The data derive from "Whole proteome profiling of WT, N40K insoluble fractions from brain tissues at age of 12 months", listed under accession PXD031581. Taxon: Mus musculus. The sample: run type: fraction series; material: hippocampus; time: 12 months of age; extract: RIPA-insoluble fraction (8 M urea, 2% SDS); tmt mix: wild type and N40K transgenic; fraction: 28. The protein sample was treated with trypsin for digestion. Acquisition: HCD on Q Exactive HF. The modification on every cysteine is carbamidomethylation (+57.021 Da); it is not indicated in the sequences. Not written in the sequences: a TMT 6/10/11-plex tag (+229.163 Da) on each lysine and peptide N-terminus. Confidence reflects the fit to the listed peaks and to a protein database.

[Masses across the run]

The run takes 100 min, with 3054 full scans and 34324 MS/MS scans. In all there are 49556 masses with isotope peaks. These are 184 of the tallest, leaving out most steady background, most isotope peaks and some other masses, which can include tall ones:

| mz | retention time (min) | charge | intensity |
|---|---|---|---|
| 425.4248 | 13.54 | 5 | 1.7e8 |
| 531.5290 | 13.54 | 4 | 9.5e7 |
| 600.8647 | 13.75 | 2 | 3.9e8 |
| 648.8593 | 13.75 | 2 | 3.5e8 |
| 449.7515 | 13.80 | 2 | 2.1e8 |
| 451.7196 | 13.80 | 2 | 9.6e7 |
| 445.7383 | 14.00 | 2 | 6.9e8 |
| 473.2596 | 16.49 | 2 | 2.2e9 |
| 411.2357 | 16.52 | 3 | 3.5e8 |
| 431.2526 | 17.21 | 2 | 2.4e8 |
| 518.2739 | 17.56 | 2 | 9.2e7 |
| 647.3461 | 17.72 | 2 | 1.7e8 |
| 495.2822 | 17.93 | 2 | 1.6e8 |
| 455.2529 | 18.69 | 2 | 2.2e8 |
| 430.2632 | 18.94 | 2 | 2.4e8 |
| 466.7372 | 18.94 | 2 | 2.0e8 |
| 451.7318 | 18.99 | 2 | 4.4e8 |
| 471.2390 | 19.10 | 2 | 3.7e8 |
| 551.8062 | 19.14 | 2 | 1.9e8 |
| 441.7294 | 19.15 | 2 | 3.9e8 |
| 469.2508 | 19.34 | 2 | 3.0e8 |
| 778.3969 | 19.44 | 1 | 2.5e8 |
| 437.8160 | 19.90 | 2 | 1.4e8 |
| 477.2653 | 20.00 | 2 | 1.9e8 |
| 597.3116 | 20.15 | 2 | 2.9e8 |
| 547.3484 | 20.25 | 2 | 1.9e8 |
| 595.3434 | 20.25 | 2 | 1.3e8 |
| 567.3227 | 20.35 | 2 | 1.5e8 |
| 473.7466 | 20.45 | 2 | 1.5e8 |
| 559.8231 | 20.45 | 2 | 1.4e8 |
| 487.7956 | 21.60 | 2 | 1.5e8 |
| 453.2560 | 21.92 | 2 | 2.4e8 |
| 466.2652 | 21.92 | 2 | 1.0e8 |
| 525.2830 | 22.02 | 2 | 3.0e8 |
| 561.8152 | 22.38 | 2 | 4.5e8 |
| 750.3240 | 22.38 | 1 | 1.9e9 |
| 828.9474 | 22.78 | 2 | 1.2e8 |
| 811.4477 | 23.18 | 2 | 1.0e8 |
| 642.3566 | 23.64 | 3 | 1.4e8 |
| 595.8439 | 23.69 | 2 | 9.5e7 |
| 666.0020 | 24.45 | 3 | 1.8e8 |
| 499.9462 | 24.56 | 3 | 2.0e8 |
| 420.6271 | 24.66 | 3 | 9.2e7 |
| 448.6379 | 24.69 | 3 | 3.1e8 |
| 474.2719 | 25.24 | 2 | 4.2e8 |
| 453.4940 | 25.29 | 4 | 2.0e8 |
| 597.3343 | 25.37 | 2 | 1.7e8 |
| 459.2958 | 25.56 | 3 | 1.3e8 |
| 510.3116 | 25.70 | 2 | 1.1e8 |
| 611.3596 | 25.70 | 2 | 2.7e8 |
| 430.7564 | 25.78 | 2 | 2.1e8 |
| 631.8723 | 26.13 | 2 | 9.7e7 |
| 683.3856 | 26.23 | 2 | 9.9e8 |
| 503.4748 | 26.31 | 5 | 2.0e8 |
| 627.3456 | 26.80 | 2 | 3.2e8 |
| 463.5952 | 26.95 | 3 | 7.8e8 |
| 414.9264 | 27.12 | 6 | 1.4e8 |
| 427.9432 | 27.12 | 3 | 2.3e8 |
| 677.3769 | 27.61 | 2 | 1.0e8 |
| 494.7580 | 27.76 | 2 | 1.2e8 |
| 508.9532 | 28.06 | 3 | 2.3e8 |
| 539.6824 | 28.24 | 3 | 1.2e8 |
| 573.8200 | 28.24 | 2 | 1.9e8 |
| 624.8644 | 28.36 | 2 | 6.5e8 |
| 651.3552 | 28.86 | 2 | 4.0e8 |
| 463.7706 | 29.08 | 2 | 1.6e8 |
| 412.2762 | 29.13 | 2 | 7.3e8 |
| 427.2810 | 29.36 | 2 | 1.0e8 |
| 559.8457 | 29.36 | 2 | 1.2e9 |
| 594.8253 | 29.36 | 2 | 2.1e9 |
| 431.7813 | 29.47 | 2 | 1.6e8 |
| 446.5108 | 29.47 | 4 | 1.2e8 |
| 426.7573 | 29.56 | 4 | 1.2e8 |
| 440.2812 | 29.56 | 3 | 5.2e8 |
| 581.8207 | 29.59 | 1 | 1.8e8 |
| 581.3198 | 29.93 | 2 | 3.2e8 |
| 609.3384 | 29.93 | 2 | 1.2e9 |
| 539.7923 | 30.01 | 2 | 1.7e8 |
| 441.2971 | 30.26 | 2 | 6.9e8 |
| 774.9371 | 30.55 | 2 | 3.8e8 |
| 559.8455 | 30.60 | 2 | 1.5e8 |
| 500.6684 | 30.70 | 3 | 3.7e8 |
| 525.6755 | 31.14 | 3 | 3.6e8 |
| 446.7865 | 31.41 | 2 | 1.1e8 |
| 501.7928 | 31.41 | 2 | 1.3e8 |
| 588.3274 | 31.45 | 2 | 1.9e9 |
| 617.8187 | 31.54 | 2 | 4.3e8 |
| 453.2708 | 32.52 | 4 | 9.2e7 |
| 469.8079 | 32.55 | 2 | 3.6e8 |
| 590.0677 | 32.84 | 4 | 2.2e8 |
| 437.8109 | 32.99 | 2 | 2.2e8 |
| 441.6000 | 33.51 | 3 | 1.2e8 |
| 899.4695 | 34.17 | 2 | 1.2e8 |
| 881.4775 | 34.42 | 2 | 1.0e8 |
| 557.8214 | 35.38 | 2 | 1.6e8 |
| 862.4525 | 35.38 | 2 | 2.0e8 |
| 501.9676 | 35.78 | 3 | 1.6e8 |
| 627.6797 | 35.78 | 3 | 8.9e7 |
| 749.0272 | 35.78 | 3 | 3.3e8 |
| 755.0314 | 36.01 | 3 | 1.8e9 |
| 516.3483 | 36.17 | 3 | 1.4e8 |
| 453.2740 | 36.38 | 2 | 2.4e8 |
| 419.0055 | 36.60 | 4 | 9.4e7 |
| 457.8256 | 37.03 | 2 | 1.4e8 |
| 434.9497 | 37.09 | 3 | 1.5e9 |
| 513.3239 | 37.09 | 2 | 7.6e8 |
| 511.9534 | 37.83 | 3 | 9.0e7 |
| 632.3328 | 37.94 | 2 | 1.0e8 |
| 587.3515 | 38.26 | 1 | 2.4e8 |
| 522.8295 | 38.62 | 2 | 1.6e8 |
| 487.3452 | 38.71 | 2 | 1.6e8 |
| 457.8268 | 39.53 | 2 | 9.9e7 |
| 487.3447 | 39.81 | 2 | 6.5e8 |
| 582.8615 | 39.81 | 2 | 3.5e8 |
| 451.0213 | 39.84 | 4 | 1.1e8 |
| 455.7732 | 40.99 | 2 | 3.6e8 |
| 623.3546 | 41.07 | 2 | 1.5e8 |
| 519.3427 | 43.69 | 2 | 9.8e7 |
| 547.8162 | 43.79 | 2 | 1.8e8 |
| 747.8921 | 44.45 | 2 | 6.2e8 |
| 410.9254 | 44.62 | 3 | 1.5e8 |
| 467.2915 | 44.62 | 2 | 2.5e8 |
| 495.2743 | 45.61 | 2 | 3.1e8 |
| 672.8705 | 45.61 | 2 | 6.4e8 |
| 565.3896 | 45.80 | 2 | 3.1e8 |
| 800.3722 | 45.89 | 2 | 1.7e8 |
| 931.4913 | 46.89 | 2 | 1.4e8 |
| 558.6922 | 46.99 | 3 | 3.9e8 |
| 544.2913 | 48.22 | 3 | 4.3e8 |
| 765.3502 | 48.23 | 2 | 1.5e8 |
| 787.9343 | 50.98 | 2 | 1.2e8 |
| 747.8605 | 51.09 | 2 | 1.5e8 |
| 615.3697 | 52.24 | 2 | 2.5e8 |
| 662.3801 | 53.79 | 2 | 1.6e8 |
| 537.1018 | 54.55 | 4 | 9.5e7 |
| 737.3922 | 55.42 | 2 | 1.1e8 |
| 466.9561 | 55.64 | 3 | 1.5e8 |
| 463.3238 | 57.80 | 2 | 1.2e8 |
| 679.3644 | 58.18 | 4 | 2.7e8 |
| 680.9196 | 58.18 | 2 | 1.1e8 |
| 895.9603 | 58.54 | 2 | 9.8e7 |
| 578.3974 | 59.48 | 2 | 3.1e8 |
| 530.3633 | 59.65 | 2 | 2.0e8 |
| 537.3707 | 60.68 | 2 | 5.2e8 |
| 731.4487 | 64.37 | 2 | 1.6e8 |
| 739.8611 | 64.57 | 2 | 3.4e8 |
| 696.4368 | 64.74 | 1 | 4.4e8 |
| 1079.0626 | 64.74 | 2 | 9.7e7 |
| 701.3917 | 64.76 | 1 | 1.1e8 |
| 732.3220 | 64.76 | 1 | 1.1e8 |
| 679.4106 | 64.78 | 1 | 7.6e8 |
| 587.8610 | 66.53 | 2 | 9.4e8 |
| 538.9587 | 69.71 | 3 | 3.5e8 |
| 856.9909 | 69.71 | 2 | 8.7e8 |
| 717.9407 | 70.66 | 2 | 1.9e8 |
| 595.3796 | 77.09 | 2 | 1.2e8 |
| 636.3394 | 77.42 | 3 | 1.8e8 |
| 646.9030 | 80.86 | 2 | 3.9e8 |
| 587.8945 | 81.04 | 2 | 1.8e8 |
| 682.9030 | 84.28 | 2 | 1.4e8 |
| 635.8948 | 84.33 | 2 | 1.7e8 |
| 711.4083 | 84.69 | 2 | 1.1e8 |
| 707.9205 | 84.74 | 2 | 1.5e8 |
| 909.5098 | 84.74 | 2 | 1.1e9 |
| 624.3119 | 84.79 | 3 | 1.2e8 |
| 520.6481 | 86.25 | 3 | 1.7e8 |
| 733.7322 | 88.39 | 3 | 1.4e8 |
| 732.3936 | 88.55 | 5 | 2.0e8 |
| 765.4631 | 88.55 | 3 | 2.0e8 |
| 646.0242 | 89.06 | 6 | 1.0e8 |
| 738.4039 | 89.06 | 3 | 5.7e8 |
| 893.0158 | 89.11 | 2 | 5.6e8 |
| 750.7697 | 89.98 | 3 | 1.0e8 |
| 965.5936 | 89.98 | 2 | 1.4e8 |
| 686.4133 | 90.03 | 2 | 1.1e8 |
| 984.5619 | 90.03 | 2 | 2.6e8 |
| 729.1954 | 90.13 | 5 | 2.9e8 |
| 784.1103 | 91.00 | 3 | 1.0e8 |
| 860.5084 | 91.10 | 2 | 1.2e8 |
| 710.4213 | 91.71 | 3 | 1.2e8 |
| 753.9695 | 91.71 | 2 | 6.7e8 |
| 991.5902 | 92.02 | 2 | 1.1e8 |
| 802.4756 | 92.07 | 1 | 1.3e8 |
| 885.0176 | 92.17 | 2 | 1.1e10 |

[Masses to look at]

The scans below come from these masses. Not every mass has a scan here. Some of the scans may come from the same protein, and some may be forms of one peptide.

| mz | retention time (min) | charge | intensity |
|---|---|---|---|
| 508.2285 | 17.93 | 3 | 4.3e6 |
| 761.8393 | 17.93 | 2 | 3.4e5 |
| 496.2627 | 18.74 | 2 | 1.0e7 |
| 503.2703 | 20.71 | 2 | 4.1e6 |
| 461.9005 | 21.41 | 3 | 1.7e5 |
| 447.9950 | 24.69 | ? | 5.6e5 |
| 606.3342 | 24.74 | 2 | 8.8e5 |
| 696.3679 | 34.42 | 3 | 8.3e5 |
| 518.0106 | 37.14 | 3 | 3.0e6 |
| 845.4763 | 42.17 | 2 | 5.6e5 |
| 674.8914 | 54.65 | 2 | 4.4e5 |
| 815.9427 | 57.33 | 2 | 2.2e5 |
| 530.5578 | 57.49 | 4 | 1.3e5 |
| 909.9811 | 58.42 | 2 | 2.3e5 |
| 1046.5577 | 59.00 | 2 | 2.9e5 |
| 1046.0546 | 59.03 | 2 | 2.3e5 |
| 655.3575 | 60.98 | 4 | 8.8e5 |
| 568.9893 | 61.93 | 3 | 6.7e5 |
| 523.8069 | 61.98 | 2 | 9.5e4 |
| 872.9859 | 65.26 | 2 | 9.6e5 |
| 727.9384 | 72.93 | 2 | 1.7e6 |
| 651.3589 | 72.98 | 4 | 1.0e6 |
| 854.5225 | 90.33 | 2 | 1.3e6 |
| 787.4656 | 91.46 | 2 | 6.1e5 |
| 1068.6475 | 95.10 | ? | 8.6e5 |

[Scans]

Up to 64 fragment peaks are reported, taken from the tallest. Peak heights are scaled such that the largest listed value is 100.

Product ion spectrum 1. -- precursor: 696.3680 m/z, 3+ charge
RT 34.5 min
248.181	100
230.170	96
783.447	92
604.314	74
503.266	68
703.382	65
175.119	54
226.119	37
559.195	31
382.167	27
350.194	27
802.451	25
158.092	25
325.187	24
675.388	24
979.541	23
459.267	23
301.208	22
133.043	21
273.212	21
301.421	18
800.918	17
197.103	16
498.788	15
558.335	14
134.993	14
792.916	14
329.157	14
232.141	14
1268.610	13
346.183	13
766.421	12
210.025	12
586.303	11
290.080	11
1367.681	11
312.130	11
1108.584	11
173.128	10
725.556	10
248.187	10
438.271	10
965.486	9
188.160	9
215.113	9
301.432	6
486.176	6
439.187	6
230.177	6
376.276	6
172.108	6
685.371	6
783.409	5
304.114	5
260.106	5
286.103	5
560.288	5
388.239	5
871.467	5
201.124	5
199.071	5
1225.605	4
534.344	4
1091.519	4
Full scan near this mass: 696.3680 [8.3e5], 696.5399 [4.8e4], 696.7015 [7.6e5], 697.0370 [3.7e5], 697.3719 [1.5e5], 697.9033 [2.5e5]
Peaks accounted for:
175.12 y(1) +R
232.14 y(2) +G
346.18 y(3) +N
459.27 y(4) +L
558.34 y(5) +V
783.45 y(7) +PQ
498.79 y(9)^2 +GR
792.92 y(14)^2
301.21 b(1) +A
388.24 b(2) +S
503.27 b(3) +D
604.31 b(4) +T
703.38 b(5) +V
802.45 b(6) +V
1091.52 b(8) +CE
158.09 y(1)-17
215.11 y(2)-17
329.16 y(3)-17
766.42 y(7)-17
979.54 y(9)-17
1108.58 y(10)-17
1268.61 y(11)-17
1367.68 y(12)-17
586.30 b(4)-18
685.37 b(5)-18
273.21 a(1)
675.39 a(5)
173.13 TV-28 internal
201.12 TV internal
226.12 PQ internal
260.11 VC internal
286.10 SDT-18 internal
290.08 CE internal
304.11 SDT internal
325.19 PQV internal
438.27 PQVL internal
133.04 imm(C(cam))
230.17 tag ion
Ranked matches:
#1 ASDTVVCEGRPQVLNGR | 99%

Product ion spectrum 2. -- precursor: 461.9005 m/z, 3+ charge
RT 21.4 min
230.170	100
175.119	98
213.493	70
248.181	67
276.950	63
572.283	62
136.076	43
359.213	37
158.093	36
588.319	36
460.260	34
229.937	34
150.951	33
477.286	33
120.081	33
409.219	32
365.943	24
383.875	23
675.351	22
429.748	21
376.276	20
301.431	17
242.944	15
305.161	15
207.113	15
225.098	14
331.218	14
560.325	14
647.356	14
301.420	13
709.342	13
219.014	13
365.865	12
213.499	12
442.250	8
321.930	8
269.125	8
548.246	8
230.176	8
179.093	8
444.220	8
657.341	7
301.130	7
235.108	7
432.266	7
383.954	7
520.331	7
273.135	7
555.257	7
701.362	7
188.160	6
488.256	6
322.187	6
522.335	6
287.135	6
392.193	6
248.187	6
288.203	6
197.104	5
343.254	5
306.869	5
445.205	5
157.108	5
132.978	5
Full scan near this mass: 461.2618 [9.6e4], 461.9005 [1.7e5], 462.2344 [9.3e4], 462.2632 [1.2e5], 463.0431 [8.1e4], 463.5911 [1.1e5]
Peaks accounted for:
175.12 y(1) +R
322.19 y(2) +F
409.22 y(3) +S
572.28 y(4) +Y
709.34 y(5) +H
359.21 b(1) +E
460.26 b(2) +T
588.32 b(3) +Q
675.35 b(4) +S
157.11 y(1)-18
158.09 y(1)-17
305.16 y(2)-17
392.19 y(3)-17
555.26 y(4)-17
442.25 b(2)-18
657.34 b(4)-18
331.22 a(1)
432.27 a(2)
560.33 a(3)
647.36 a(4)
197.10 SH-28 internal
207.11 SF-28 internal
225.10 SH internal
235.11 SF internal
273.14 HY-28 internal
301.13 HY internal
120.08 imm(F)
136.08 imm(Y)
230.17 tag ion
Ranked matches:
#1 ETQSHYSFR | 99%

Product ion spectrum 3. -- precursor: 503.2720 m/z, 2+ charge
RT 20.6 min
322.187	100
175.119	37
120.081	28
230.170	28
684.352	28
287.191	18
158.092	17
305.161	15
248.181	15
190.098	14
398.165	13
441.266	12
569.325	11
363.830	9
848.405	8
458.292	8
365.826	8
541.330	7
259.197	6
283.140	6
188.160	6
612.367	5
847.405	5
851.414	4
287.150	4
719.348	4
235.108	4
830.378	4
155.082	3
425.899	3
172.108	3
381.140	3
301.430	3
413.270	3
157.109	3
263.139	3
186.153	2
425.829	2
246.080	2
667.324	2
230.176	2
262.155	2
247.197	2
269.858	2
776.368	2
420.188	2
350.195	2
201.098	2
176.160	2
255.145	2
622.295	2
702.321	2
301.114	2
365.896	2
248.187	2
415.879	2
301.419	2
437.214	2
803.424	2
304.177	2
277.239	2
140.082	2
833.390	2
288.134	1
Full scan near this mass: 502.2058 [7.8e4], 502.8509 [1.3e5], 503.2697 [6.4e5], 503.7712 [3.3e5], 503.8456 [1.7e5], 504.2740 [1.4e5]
Peaks accounted for:
175.12 y(1) +R
322.19 y(2) +F
437.21 y(3) +D
283.14 y(4)^2 +Q
622.30 y(5) +G
719.35 y(6) +P
287.19 b(1) +G
441.27 b(3) +PG
569.33 b(4) +Q
684.35 b(5) +D
157.11 y(1)-18
158.09 y(1)-17
304.18 y(2)-18
305.16 y(2)-17
420.19 y(3)-17
702.32 y(6)-17
667.32 b(5)-17
259.20 a(1)
413.27 a(3)
541.33 a(4)
155.08 PG internal
301.11 GQD internal
398.17 PGQD internal
120.08 imm(F)
230.17 tag ion
Ranked matches:
#1 GPGQDFR | 99%

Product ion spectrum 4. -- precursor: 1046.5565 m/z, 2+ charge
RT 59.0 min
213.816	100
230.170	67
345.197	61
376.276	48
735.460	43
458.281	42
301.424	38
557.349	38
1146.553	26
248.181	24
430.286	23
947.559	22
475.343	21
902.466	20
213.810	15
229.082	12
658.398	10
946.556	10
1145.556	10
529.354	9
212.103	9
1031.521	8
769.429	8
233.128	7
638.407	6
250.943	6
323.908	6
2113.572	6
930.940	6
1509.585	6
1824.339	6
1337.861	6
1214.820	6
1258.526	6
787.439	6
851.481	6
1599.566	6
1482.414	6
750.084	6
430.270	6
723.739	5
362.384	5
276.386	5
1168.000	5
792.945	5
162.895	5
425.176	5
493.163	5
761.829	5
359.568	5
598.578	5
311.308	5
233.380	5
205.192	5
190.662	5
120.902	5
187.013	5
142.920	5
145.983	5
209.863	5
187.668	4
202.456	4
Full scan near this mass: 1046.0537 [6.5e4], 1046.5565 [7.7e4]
Peaks accounted for:
376.28 y(1) +K
475.34 y(2) +V
638.41 y(3) +Y
735.46 y(4) +P
946.56 y(6) +PN
345.20 b(1) +D
458.28 b(2) +L
557.35 b(3) +V
658.40 b(4) +T
787.44 b(5) +E
902.47 b(6) +D
1145.56 b(9) +GAD
769.43 b(5)-18
430.29 a(2)
529.35 a(3)
212.10 PN internal
230.17 tag ion
947.56 y(6) iso1
1146.55 b(9) iso1
Ranked matches:
#1 DLVTEDGADPNPYVK at M+1 | 99%

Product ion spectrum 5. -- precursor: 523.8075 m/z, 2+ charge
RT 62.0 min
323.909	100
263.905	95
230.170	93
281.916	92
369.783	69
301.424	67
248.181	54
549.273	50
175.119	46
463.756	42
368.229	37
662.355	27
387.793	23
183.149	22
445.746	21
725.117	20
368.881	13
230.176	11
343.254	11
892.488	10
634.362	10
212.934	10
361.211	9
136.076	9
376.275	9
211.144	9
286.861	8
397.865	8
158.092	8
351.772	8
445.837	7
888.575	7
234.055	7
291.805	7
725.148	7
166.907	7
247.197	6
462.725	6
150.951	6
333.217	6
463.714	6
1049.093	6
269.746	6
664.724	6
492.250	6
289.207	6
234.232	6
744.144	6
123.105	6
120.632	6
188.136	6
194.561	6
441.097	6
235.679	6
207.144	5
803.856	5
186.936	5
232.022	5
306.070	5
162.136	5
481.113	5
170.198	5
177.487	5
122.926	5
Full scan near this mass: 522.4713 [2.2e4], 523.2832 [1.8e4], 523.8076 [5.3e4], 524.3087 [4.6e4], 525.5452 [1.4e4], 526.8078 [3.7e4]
Peaks accounted for:
175.12 y(1) +R
361.21 b(1) +M
492.25 b(2) +M
549.27 b(3) +G
662.36 b(4) +I
158.09 y(1)-17
368.23 y(3)-17
333.22 a(1)
634.36 a(4)
230.17 tag ion
Ranked matches:
#1 MMGIPIR | 90%

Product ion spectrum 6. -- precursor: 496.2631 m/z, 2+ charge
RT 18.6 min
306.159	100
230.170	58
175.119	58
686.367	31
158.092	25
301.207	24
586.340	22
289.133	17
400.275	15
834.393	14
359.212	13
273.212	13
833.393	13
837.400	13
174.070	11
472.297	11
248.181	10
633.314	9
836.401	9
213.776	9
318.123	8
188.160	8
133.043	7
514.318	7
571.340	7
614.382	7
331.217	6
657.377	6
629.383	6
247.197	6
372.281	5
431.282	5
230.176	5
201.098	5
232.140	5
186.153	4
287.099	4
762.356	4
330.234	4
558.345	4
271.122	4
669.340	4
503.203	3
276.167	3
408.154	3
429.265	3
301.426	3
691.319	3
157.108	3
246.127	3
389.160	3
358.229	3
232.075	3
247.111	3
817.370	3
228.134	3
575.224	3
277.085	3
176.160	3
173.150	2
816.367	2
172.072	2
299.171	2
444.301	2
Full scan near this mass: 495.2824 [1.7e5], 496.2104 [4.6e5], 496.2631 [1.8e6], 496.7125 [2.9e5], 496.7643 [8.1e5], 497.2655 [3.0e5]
Peaks accounted for:
175.12 y(1) +R
306.16 y(2) +M
691.32 y(6)
301.21 b(1) +A
400.28 b(2) +V
514.32 b(3) +N
571.34 b(4) +G
686.37 b(5) +D
157.11 y(1)-18
158.09 y(1)-17
289.13 y(2)-17
575.22 y(5)-17
669.34 b(5)-17
273.21 a(1)
372.28 a(2)
172.07 NG internal
287.10 NGD internal
230.17 tag ion
Ranked matches:
#1 AVNGDMR | 99%

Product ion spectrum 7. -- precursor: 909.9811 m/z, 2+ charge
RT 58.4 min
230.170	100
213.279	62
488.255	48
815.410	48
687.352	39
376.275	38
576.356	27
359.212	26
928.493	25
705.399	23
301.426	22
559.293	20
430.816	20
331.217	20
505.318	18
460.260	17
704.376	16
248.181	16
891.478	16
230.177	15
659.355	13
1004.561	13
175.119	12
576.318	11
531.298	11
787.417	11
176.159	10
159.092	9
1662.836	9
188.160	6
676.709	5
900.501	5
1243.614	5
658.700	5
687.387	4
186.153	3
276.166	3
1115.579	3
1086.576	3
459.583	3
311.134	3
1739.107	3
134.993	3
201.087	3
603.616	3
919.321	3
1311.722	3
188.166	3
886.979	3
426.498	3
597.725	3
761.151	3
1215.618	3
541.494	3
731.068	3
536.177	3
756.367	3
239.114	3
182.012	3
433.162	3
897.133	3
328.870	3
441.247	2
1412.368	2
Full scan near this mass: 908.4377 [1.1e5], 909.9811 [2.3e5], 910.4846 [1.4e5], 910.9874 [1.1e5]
Peaks accounted for:
376.28 y(1) +K
505.32 y(2) +E
576.36 y(3) +A
705.40 y(4) +E
891.48 y(5) +W
1004.56 y(6) +L
359.21 b(1) +E
488.26 b(2) +E
559.29 b(3) +A
687.35 b(4) +Q
815.41 b(5) +Q
928.49 b(6) +L
1243.61 b(8) +WE
687.39 y(4)-18
331.22 a(1)
460.26 a(2)
531.30 a(3)
659.36 a(4)
787.42 a(5)
900.50 a(6)
1215.62 a(8)
201.09 EA internal
441.25 AQQL internal
159.09 imm(W)
230.17 tag ion
Ranked matches:
#1 EEAQQLWEAEK | 90%

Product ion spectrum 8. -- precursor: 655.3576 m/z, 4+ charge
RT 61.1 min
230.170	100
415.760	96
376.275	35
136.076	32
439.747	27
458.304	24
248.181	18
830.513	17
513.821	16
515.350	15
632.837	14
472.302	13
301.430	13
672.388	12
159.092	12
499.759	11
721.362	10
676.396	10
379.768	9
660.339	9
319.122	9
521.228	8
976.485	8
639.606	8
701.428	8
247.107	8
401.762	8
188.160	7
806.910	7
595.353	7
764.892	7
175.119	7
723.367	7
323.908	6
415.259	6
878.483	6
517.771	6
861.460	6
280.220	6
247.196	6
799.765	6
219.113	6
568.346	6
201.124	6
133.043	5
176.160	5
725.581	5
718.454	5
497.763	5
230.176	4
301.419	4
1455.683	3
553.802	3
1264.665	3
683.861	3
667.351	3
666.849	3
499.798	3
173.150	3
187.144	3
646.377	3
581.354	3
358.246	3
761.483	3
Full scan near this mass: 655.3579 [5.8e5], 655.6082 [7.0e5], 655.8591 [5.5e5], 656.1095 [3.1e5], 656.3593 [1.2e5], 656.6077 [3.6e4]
Peaks accounted for:
376.28 y(1) +K
718.45 y(3) +WR
878.48 y(4) +C
439.75 y(4)^2
553.80 y(6)^2 +LD
1264.67 y(8) +GT
632.84 y(8)^2
764.89 y(10)^2 +YT
358.25 b(3)^2 +KGA
830.51 b(4) +D
415.76 b(4)^2
472.30 b(5)^2 +I
515.35 y(2)-17
701.43 y(3)-17
861.46 y(4)-17
976.49 y(5)-17
133.04 imm(C(cam))
136.08 imm(Y)
159.09 imm(W)
230.17 tag ion
Ranked matches:
#1 KGADIM[+15.9949]YTGTLDCWRK | 99%

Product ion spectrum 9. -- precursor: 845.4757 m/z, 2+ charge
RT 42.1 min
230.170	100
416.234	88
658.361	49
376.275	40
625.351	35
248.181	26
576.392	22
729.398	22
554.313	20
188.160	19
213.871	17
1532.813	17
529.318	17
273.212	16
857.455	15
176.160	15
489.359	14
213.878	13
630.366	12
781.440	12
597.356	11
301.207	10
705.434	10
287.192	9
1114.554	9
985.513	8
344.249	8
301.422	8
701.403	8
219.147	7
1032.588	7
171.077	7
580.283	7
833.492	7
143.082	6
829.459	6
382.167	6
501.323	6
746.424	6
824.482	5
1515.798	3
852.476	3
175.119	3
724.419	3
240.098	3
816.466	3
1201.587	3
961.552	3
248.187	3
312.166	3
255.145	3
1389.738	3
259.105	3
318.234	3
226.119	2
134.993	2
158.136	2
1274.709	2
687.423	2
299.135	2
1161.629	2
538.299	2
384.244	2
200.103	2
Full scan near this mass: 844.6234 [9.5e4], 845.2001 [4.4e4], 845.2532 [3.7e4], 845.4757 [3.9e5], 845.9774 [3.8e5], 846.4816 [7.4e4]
Peaks accounted for:
376.28 y(1) +K
489.36 y(2) +L
576.39 y(3) +S
705.43 y(4) +E
833.49 y(5) +Q
961.55 y(6) +Q
1032.59 y(7) +A
1161.63 y(8) +E
1274.71 y(9) +L
1389.74 y(10) +D
301.21 b(1) +A
416.23 b(2) +D
529.32 b(3) +L
658.36 b(4) +E
729.40 b(5) +A
857.46 b(6) +Q
985.51 b(7) +Q
1114.55 b(8) +E
1201.59 b(9) +S
687.42 y(4)-18
816.47 y(5)-17
273.21 a(1)
501.32 a(3)
630.37 a(4)
701.40 a(5)
829.46 a(6)
200.10 AQ internal
230.17 tag ion
Ranked matches:
#1 ADLEAQQESLK | 99%

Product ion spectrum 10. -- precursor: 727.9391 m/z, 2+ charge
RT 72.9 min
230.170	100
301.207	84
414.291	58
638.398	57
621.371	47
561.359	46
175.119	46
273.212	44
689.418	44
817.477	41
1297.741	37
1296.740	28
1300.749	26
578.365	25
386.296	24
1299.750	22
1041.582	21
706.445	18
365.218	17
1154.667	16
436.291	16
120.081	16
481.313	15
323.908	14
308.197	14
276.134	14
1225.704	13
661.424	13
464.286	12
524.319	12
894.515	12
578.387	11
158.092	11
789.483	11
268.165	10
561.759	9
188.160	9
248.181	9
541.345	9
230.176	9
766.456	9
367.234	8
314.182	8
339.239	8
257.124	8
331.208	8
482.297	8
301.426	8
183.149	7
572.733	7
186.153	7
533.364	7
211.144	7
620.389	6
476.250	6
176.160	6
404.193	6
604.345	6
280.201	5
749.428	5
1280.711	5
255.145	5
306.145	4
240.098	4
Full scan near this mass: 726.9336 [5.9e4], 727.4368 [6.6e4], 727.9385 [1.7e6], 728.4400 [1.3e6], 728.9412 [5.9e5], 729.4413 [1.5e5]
Peaks accounted for:
175.12 y(1) +R
331.21 y(3) +GV
541.35 y(5) +PL
638.40 y(6) +P
766.46 y(7) +Q
894.52 y(8) +Q
1041.58 y(9) +F
1154.67 y(10) +I
301.21 b(1) +A
414.29 b(2) +I
561.36 b(3) +F
689.42 b(4) +Q
817.48 b(5) +Q
158.09 y(1)-17
314.18 y(3)-17
524.32 y(5)-17
621.37 y(6)-17
749.43 y(7)-17
273.21 a(1)
386.30 a(2)
533.36 a(3)
661.42 a(4)
789.48 a(5)
183.15 PL-28 internal
211.14 PL internal
257.12 QQ internal
268.17 PLG internal
276.13 FQ internal
308.20 PPL internal
365.22 PPLG internal
367.23 PLGV internal
404.19 FQQ internal
464.29 PPLGV internal
120.08 imm(F)
230.17 tag ion
Ranked matches:
#1 AIFQQPPLGVR | 99%

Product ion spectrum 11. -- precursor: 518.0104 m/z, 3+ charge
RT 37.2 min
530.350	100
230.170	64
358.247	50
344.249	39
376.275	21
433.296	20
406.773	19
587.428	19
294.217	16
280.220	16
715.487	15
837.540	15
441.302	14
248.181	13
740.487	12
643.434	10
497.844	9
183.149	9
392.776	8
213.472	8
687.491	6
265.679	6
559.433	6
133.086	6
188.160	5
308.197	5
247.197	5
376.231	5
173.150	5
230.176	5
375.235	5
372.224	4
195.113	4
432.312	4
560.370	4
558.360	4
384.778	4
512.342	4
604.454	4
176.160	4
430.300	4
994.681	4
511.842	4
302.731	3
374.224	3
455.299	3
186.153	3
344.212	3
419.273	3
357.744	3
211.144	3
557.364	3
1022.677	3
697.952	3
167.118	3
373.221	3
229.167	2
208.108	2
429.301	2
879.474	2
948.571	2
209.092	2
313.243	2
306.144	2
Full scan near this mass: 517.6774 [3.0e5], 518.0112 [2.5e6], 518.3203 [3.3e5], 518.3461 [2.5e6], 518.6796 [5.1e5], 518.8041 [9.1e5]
Peaks accounted for:
376.28 y(1) +K
433.30 y(2) +G
530.35 y(3) +P
265.68 y(3)^2
643.43 y(4) +L
740.49 y(5) +P
837.54 y(6) +P
419.27 y(6)^2
587.43 b(1) +K
294.22 b(1)^2
715.49 b(2) +Q
358.25 b(2)^2
406.77 b(3)^2 +P
455.30 b(4)^2 +P
1022.68 b(5) +L
511.84 b(5)^2
560.37 b(6)^2 +P
512.34 y(3)-18
948.57 y(7)-17
559.43 a(1)
687.49 a(2)
994.68 a(5)
167.12 PP-28 internal
183.15 PL-28 internal
195.11 PP internal
211.14 PL internal
308.20 PPL internal
230.17 tag ion
Ranked matches:
#1 KQPPLPGK | 99%

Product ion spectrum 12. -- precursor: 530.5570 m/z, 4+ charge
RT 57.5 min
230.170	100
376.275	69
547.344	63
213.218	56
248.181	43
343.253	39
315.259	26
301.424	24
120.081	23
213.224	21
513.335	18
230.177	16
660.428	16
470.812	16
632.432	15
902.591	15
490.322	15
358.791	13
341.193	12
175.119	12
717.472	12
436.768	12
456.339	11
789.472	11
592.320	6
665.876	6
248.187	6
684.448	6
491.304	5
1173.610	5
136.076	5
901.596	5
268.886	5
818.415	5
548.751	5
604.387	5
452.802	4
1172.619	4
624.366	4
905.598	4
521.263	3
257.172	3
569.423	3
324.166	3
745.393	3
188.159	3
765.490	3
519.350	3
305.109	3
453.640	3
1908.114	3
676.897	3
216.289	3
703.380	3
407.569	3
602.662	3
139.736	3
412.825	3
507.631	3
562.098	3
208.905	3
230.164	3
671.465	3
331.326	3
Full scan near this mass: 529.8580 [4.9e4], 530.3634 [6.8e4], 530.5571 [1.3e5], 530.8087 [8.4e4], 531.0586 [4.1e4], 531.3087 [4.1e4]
Peaks accounted for:
376.28 y(1) +K
513.34 y(2) +H
257.17 y(2)^2
665.88 y(10)^2
343.25 b(1) +L
490.32 b(2) +F
547.34 b(3) +G
660.43 b(4) +L
789.47 b(5) +E
624.37 y(3)-18
315.26 a(1)
519.35 a(3)
632.43 a(4)
341.19 PSR internal
592.32 PSRPPG internal
120.08 imm(F)
230.17 tag ion
Ranked matches:
#1 LFGLEPSRPPGPEHK | 90%

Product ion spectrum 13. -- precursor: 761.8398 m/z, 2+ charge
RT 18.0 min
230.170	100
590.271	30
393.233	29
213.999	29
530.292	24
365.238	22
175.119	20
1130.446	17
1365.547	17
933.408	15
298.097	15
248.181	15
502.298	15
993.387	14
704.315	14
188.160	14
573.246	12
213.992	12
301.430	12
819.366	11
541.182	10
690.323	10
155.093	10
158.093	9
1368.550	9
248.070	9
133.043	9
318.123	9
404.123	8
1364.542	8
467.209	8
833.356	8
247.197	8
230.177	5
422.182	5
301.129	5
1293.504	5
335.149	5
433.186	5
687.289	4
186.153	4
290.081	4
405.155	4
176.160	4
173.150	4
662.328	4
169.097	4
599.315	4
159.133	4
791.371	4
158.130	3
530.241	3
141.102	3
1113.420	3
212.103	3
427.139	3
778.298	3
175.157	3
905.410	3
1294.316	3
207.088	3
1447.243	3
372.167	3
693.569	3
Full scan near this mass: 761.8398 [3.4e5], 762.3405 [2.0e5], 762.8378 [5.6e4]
Peaks accounted for:
175.12 y(1) +R
335.15 y(2) +C
422.18 y(3) +S
590.27 y(5) +PA
704.32 y(6) +N
833.36 y(7) +E
993.39 y(8) +C
1130.45 y(9) +H
393.23 b(1) +Y
530.29 b(2) +H
690.32 b(3) +C
819.37 b(4) +E
933.41 b(5) +N
467.21 b(5)^2
158.09 y(1)-17
318.12 y(2)-17
405.16 y(3)-17
573.25 y(5)-17
687.29 y(6)-17
1113.42 y(9)-17
365.24 a(1)
502.30 a(2)
662.33 a(3)
791.37 a(4)
905.41 a(5)
141.10 PA-28 internal
169.10 PA internal
212.10 NP internal
248.07 SC internal
290.08 CE internal
298.10 HC internal
404.12 CEN internal
427.14 HCE internal
541.18 HCEN internal
133.04 imm(C(cam))
230.17 tag ion
Ranked matches:
#1 YHCENPASCR | 99%

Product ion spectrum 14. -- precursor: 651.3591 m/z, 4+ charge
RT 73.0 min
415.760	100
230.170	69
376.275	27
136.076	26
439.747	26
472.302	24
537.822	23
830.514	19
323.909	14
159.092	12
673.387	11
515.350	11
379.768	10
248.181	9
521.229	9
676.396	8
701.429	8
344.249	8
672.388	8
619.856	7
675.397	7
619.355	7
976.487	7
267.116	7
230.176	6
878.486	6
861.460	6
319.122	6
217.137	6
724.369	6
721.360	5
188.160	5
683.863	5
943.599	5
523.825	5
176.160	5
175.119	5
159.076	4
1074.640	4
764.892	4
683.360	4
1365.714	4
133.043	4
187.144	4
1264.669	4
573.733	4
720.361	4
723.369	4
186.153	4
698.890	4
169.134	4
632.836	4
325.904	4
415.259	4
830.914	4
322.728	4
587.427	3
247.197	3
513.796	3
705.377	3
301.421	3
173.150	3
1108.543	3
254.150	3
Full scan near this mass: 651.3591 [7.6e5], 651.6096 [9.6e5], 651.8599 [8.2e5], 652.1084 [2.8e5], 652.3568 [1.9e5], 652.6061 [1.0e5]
Relative to scan 8, this peptide measures about 15.99 Da lighter. The peaks in common include scan 8's b(4)^2, b(5)^2, y(1), y(4), y(4)^2, y(8), y(8)^2 and y(10)^2.
Peaks accounted for:
376.28 y(1) +K
878.49 y(4) +CWR
439.75 y(4)^2
1264.67 y(8)
632.84 y(8)^2
1365.71 y(9) +T
683.36 y(9)^2
764.89 y(10)^2 +Y
587.43 b(1) +K
322.73 b(2)^2 +G
830.51 b(4) +AD
415.76 b(4)^2
943.60 b(5) +I
472.30 b(5)^2
1074.64 b(6) +M
537.82 b(6)^2
619.36 b(7)^2 +Y
515.35 y(2)-17
701.43 y(3)-17
861.46 y(4)-17
976.49 y(5)-17
159.08 TG internal
133.04 imm(C(cam))
136.08 imm(Y)
159.09 imm(W)
230.17 tag ion
619.86 b(7)^2 iso1
683.86 y(9)^2 iso1
Ranked matches:
#1 KGADIMYTGTLDCWRK | 99%

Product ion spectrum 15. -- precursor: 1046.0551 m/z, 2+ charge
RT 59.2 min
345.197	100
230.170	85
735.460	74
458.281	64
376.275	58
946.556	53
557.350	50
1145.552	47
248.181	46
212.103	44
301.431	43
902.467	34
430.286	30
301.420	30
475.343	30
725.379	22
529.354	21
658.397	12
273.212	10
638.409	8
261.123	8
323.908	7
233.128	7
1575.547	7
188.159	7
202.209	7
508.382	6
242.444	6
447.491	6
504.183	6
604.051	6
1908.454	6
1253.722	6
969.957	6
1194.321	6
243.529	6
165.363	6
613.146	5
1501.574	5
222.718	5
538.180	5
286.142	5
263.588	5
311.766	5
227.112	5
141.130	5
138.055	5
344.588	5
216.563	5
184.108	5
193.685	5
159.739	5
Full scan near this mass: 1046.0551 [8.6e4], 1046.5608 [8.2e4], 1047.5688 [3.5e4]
Peaks accounted for:
376.28 y(1) +K
475.34 y(2) +V
638.41 y(3) +Y
735.46 y(4) +P
946.56 y(6) +PN
345.20 b(1) +D
458.28 b(2) +L
557.35 b(3) +V
658.40 b(4) +T
902.47 b(6) +ED
1145.55 b(9) +GAD
430.29 a(2)
529.35 a(3)
184.11 PN-28 internal
212.10 PN internal
233.13 PY-28 internal
261.12 PY internal
230.17 tag ion
Ranked matches:
#1 DLVTEDGADPNPYVK | 99%

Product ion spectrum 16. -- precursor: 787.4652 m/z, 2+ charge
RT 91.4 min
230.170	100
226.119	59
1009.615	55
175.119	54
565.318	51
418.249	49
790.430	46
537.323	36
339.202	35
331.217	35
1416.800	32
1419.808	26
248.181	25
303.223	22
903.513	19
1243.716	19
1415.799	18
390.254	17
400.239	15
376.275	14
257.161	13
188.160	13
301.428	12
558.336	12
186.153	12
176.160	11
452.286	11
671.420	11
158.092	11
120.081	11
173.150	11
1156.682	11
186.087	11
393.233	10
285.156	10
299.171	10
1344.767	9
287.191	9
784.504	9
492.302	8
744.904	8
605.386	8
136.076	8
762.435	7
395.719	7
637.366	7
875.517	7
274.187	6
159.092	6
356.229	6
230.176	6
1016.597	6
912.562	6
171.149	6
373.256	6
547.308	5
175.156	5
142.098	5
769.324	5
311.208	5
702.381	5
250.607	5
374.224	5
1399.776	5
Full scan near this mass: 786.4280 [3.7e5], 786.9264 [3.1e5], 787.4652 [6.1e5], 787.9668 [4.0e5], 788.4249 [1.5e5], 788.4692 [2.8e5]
Peaks accounted for:
175.12 y(1) +R
274.19 y(2) +V
373.26 y(3) +V
558.34 y(5) +GQ
671.42 y(6) +L
784.50 y(7) +I
912.56 y(8) +Q
1009.62 y(9) +P
1156.68 y(10) +F
1243.72 y(11) +S
331.22 b(1) +T
418.25 b(2) +S
565.32 b(3) +F
790.43 b(5) +PQ
903.51 b(6) +I
1016.60 b(7) +L
158.09 y(1)-17
257.16 y(2)-17
356.23 y(3)-17
400.24 b(2)-18
547.31 b(3)-18
303.22 a(1)
390.25 a(2)
537.32 a(3)
762.44 a(5)
875.52 a(6)
186.09 GQ internal
226.12 PQ internal
285.16 GQV internal
299.17 LGQ internal
339.20 PQI internal
452.29 PQIL internal
637.37 PQILGQ internal
120.08 imm(F)
230.17 tag ion
Ranked matches:
#1 TSFPQILGQVVR | 99%

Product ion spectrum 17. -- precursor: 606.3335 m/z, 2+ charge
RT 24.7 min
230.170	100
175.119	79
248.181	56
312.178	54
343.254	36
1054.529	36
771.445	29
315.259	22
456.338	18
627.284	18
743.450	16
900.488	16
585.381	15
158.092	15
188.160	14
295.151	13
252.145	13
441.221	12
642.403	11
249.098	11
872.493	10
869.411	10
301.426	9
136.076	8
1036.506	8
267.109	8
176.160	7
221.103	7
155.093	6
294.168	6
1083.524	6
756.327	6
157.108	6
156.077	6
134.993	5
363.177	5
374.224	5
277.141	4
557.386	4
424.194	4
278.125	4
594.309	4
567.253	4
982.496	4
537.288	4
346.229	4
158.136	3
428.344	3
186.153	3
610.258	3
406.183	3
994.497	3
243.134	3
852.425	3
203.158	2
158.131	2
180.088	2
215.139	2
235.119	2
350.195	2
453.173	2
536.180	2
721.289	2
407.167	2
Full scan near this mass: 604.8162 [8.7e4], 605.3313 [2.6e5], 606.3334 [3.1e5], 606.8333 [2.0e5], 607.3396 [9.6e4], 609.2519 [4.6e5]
Peaks accounted for:
175.12 y(1) +R
312.18 y(2) +H
441.22 y(3) +E
627.28 y(5) +GE
756.33 y(6) +E
869.41 y(7) +L
343.25 b(1) +L
456.34 b(2) +L
585.38 b(3) +E
642.40 b(4) +G
771.45 b(5) +E
900.49 b(6) +E
157.11 y(1)-18
158.09 y(1)-17
294.17 y(2)-18
295.15 y(2)-17
424.19 y(3)-17
610.26 y(5)-17
315.26 a(1)
428.34 a(2)
557.39 a(3)
743.45 a(5)
872.49 a(6)
215.14 LE-28 internal
243.13 LE internal
249.10 EH-18 internal
267.11 EH internal
453.17 GEEH internal
230.17 tag ion
Ranked matches:
#1 LLEGEEHR | 99%

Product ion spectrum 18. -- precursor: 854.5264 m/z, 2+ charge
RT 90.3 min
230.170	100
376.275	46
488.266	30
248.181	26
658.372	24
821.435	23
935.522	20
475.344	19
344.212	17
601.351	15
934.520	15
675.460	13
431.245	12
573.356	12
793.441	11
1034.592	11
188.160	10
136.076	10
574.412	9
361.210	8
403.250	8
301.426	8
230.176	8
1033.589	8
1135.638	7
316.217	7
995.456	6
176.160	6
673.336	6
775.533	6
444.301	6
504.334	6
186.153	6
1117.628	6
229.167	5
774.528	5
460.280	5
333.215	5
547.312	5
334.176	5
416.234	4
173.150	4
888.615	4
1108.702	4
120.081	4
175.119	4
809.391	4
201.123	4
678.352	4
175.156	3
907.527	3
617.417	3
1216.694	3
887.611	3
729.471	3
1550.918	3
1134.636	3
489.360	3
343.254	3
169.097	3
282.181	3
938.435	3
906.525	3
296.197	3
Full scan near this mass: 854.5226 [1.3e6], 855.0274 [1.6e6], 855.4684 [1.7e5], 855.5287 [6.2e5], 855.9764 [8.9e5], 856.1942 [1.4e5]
Peaks accounted for:
376.28 y(1) +K
475.34 y(2) +V
574.41 y(3) +V
675.46 y(4) +T
774.53 y(5) +V
887.61 y(6) +L
344.21 b(1) +N
431.25 b(2) +S
488.27 b(3) +G
601.35 b(4) +I
658.37 b(5) +G
821.44 b(6) +Y
934.52 b(7) +L
1033.59 b(8) +V
1134.64 b(9) +T
316.22 a(1)
403.25 a(2)
573.36 a(4)
793.44 a(6)
906.53 a(7)
201.12 VT internal
334.18 IGY internal
136.08 imm(Y)
230.17 tag ion
Ranked matches:
#1 NSGIGYLVTVVK | 99%

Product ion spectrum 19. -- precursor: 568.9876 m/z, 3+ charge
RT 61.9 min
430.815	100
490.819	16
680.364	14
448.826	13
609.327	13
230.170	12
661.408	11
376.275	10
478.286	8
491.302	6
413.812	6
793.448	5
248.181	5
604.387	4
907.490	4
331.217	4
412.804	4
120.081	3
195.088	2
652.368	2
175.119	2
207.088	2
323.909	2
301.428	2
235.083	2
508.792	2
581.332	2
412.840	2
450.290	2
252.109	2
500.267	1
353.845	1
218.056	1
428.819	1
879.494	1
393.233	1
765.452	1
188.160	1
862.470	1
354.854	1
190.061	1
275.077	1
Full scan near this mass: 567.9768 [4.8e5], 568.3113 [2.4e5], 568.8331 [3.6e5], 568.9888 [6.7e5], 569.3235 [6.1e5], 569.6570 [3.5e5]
Peaks accounted for:
376.28 y(1) +K
491.30 y(2) +D
604.39 y(3) +L
661.41 y(4) +G
331.22 b(1) +T
478.29 b(2) +F
609.33 b(3) +M
680.36 b(4) +A
793.45 b(5) +L
907.49 b(6) +N
450.29 a(2)
581.33 a(3)
652.37 a(4)
765.45 a(5)
879.49 a(6)
120.08 imm(F)
230.17 tag ion
Ranked matches:
#1 TFMALNHGLDK | 99%

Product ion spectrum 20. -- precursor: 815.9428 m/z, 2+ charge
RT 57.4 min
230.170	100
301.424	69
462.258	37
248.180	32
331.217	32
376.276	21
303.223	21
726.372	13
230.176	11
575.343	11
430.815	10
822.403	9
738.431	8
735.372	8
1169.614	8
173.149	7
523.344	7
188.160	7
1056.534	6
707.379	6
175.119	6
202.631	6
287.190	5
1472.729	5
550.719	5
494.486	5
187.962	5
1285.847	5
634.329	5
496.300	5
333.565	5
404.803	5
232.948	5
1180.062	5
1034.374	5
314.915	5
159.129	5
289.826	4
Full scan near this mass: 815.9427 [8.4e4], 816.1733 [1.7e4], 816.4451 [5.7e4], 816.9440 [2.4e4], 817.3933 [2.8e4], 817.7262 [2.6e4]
Peaks accounted for:
376.28 y(1) +K
523.34 y(2) +F
738.43 y(4) +SQ
1056.53 y(7) +CSA
1169.61 y(8) +L
331.22 b(1) +T
462.26 b(2) +M
575.34 b(3) +L
735.37 b(4) +C
822.40 b(5) +S
303.22 a(1)
707.38 a(4)
230.17 tag ion
Ranked matches:
#1 TMLCSASQFK | 99%

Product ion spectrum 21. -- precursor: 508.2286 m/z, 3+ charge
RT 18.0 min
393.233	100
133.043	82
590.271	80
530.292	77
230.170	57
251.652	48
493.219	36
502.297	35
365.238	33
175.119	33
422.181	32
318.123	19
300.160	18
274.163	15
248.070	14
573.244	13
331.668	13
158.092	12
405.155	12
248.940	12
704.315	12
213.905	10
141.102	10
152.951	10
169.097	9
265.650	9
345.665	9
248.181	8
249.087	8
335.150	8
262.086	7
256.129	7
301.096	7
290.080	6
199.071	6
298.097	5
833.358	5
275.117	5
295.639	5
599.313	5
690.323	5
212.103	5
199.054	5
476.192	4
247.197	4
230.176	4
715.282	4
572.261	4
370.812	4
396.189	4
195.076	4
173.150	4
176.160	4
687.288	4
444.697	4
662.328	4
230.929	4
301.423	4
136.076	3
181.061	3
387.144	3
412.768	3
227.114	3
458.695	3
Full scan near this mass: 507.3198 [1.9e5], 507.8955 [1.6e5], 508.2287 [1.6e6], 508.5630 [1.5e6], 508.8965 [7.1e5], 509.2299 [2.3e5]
Same neutral mass as scan 13, at another charge and at about the same time. Recurring here: scan 13's b(2), b(3), y(1), y(2), y(3), y(5), y(6) and y(7).
Peaks accounted for:
175.12 y(1) +R
335.15 y(2) +C
422.18 y(3) +S
493.22 y(4) +A
590.27 y(5) +P
295.64 y(5)^2
704.32 y(6) +N
833.36 y(7) +E
393.23 b(1) +Y
530.29 b(2) +H
265.65 b(2)^2
690.32 b(3) +C
345.67 b(3)^2
158.09 y(1)-17
318.12 y(2)-17
405.16 y(3)-17
476.19 y(4)-17
572.26 y(5)-18
573.24 y(5)-17
687.29 y(6)-17
458.70 b(5)-17^2
365.24 a(1)
502.30 a(2)
662.33 a(3)
141.10 PA-28 internal
169.10 PA internal
212.10 NP internal
248.07 SC internal
256.13 PAS internal
262.09 CE-28 internal
290.08 CE internal
298.10 HC internal
133.04 imm(C(cam))
136.08 imm(Y)
230.17 tag ion
Ranked matches:
#1 YHCENPASCR | 99%

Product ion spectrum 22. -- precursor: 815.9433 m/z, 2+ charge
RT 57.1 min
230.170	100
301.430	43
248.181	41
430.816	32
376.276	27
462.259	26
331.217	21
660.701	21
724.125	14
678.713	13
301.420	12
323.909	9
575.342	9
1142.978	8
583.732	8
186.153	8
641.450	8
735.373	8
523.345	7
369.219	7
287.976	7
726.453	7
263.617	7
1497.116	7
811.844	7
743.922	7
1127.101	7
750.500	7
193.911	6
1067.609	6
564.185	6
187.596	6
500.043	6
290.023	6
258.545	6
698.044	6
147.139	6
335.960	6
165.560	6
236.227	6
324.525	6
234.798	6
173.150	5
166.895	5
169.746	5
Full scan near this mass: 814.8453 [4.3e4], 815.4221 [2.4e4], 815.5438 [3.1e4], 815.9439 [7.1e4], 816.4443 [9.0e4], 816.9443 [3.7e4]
Same precursor as scan 20 and at about the same time. Shared peaks include that scan's b(1), b(2), b(3), b(4), y(1) and y(2).
Peaks accounted for:
376.28 y(1) +K
523.35 y(2) +F
331.22 b(1) +T
462.26 b(2) +M
575.34 b(3) +L
735.37 b(4) +C
230.17 tag ion
Ranked matches:
#1 TMLCSASQFK | 99%

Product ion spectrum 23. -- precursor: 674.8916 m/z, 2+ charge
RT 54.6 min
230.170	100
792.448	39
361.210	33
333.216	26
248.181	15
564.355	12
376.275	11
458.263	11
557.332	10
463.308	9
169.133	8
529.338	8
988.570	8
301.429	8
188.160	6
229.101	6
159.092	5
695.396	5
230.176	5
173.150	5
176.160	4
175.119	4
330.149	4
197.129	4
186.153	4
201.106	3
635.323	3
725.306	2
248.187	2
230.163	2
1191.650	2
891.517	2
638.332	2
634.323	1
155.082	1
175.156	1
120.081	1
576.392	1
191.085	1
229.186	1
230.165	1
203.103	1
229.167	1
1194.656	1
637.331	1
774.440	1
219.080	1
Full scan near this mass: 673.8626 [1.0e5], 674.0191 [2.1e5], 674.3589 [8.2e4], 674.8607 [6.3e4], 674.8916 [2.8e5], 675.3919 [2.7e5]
Peaks accounted for:
376.28 y(1) +K
463.31 y(2) +S
564.36 y(3) +T
695.40 y(4) +M
792.45 y(5) +P
891.52 y(6) +V
988.57 y(7) +P
361.21 b(1) +M
458.26 b(2) +P
557.33 b(3) +V
774.44 y(5)-18
333.22 a(1)
529.34 a(3)
169.13 PV-28 internal
197.13 PV internal
201.11 PM-28 internal
229.10 PM internal
330.15 PMT internal
230.17 tag ion
Ranked matches:
#1 MPVPMTSK | 99%

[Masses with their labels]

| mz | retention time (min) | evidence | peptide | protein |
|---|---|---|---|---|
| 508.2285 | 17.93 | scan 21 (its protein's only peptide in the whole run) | YHCENPASCR | Iqsec3 (rests on one peptide) |
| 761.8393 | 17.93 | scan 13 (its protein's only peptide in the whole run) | YHCENPASCR | Iqsec3 (rests on one peptide) |
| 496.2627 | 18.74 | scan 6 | AVNGDMR | Skt |
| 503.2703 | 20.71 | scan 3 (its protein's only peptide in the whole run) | GPGQDFR | Ptgds (rests on one peptide) |
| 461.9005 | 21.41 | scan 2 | ETQSHYSFR | Pcdh19 |
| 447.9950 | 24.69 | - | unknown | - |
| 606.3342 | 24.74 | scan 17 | LLEGEEHR | - |
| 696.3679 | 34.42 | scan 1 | ASDTVVCEGRPQVLNGR | Pitpnm1 |
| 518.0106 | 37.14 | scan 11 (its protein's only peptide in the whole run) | KQPPLPGK | Cd55 (rests on one peptide) |
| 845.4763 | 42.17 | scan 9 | ADLEAQQESLK | - |
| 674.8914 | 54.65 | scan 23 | MPVPMTSK | Skt |
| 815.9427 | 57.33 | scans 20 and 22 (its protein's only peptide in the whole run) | TMLCSASQFK | Cwf19l1 (rests on one peptide) |
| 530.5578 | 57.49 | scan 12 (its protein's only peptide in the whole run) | LFGLEPSRPPGPEHK | Tnrc18 (rests on one peptide) |
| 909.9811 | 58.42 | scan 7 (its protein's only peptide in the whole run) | EEAQQLWEAEK | Ptk2b (rests on one peptide) |
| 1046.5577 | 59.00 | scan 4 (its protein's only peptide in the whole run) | DLVTEDGADPNPYVK at M+1 | Pik3c2a (rests on one peptide) |
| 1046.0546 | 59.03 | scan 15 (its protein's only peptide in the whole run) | DLVTEDGADPNPYVK | Pik3c2a (rests on one peptide) |
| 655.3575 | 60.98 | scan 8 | KGADIM[+15.9949]YTGTLDCWRK | Slc25a4 |
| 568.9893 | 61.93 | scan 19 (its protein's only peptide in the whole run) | TFMALNHGLDK | Stim1 (rests on one peptide) |
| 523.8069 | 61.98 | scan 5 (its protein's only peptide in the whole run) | MMGIPIR | Thnsl1 (rests on one peptide) |
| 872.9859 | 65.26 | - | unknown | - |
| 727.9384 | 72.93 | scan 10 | AIFQQPPLGVR | Dhx30 |
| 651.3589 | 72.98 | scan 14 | KGADIMYTGTLDCWRK | Slc25a4 |
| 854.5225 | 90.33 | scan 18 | NSGIGYLVTVVK | Pcdh19 |
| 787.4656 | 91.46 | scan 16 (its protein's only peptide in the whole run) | TSFPQILGQVVR | Pgap1 (rests on one peptide) |
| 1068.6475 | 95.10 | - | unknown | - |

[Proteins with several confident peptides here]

- Scans 2 and 18: 2 peptides of Protocadherin-19 (Pcdh19, Q80TF3). These scans cover residues 199-207 and 580-591 of its 1145 residues.
- Scans 6 and 23: 2 peptides of Sickle tail protein (Skt, A2AQ25). These scans cover residues 276-282 and 1750-1757 of its 1946 residues.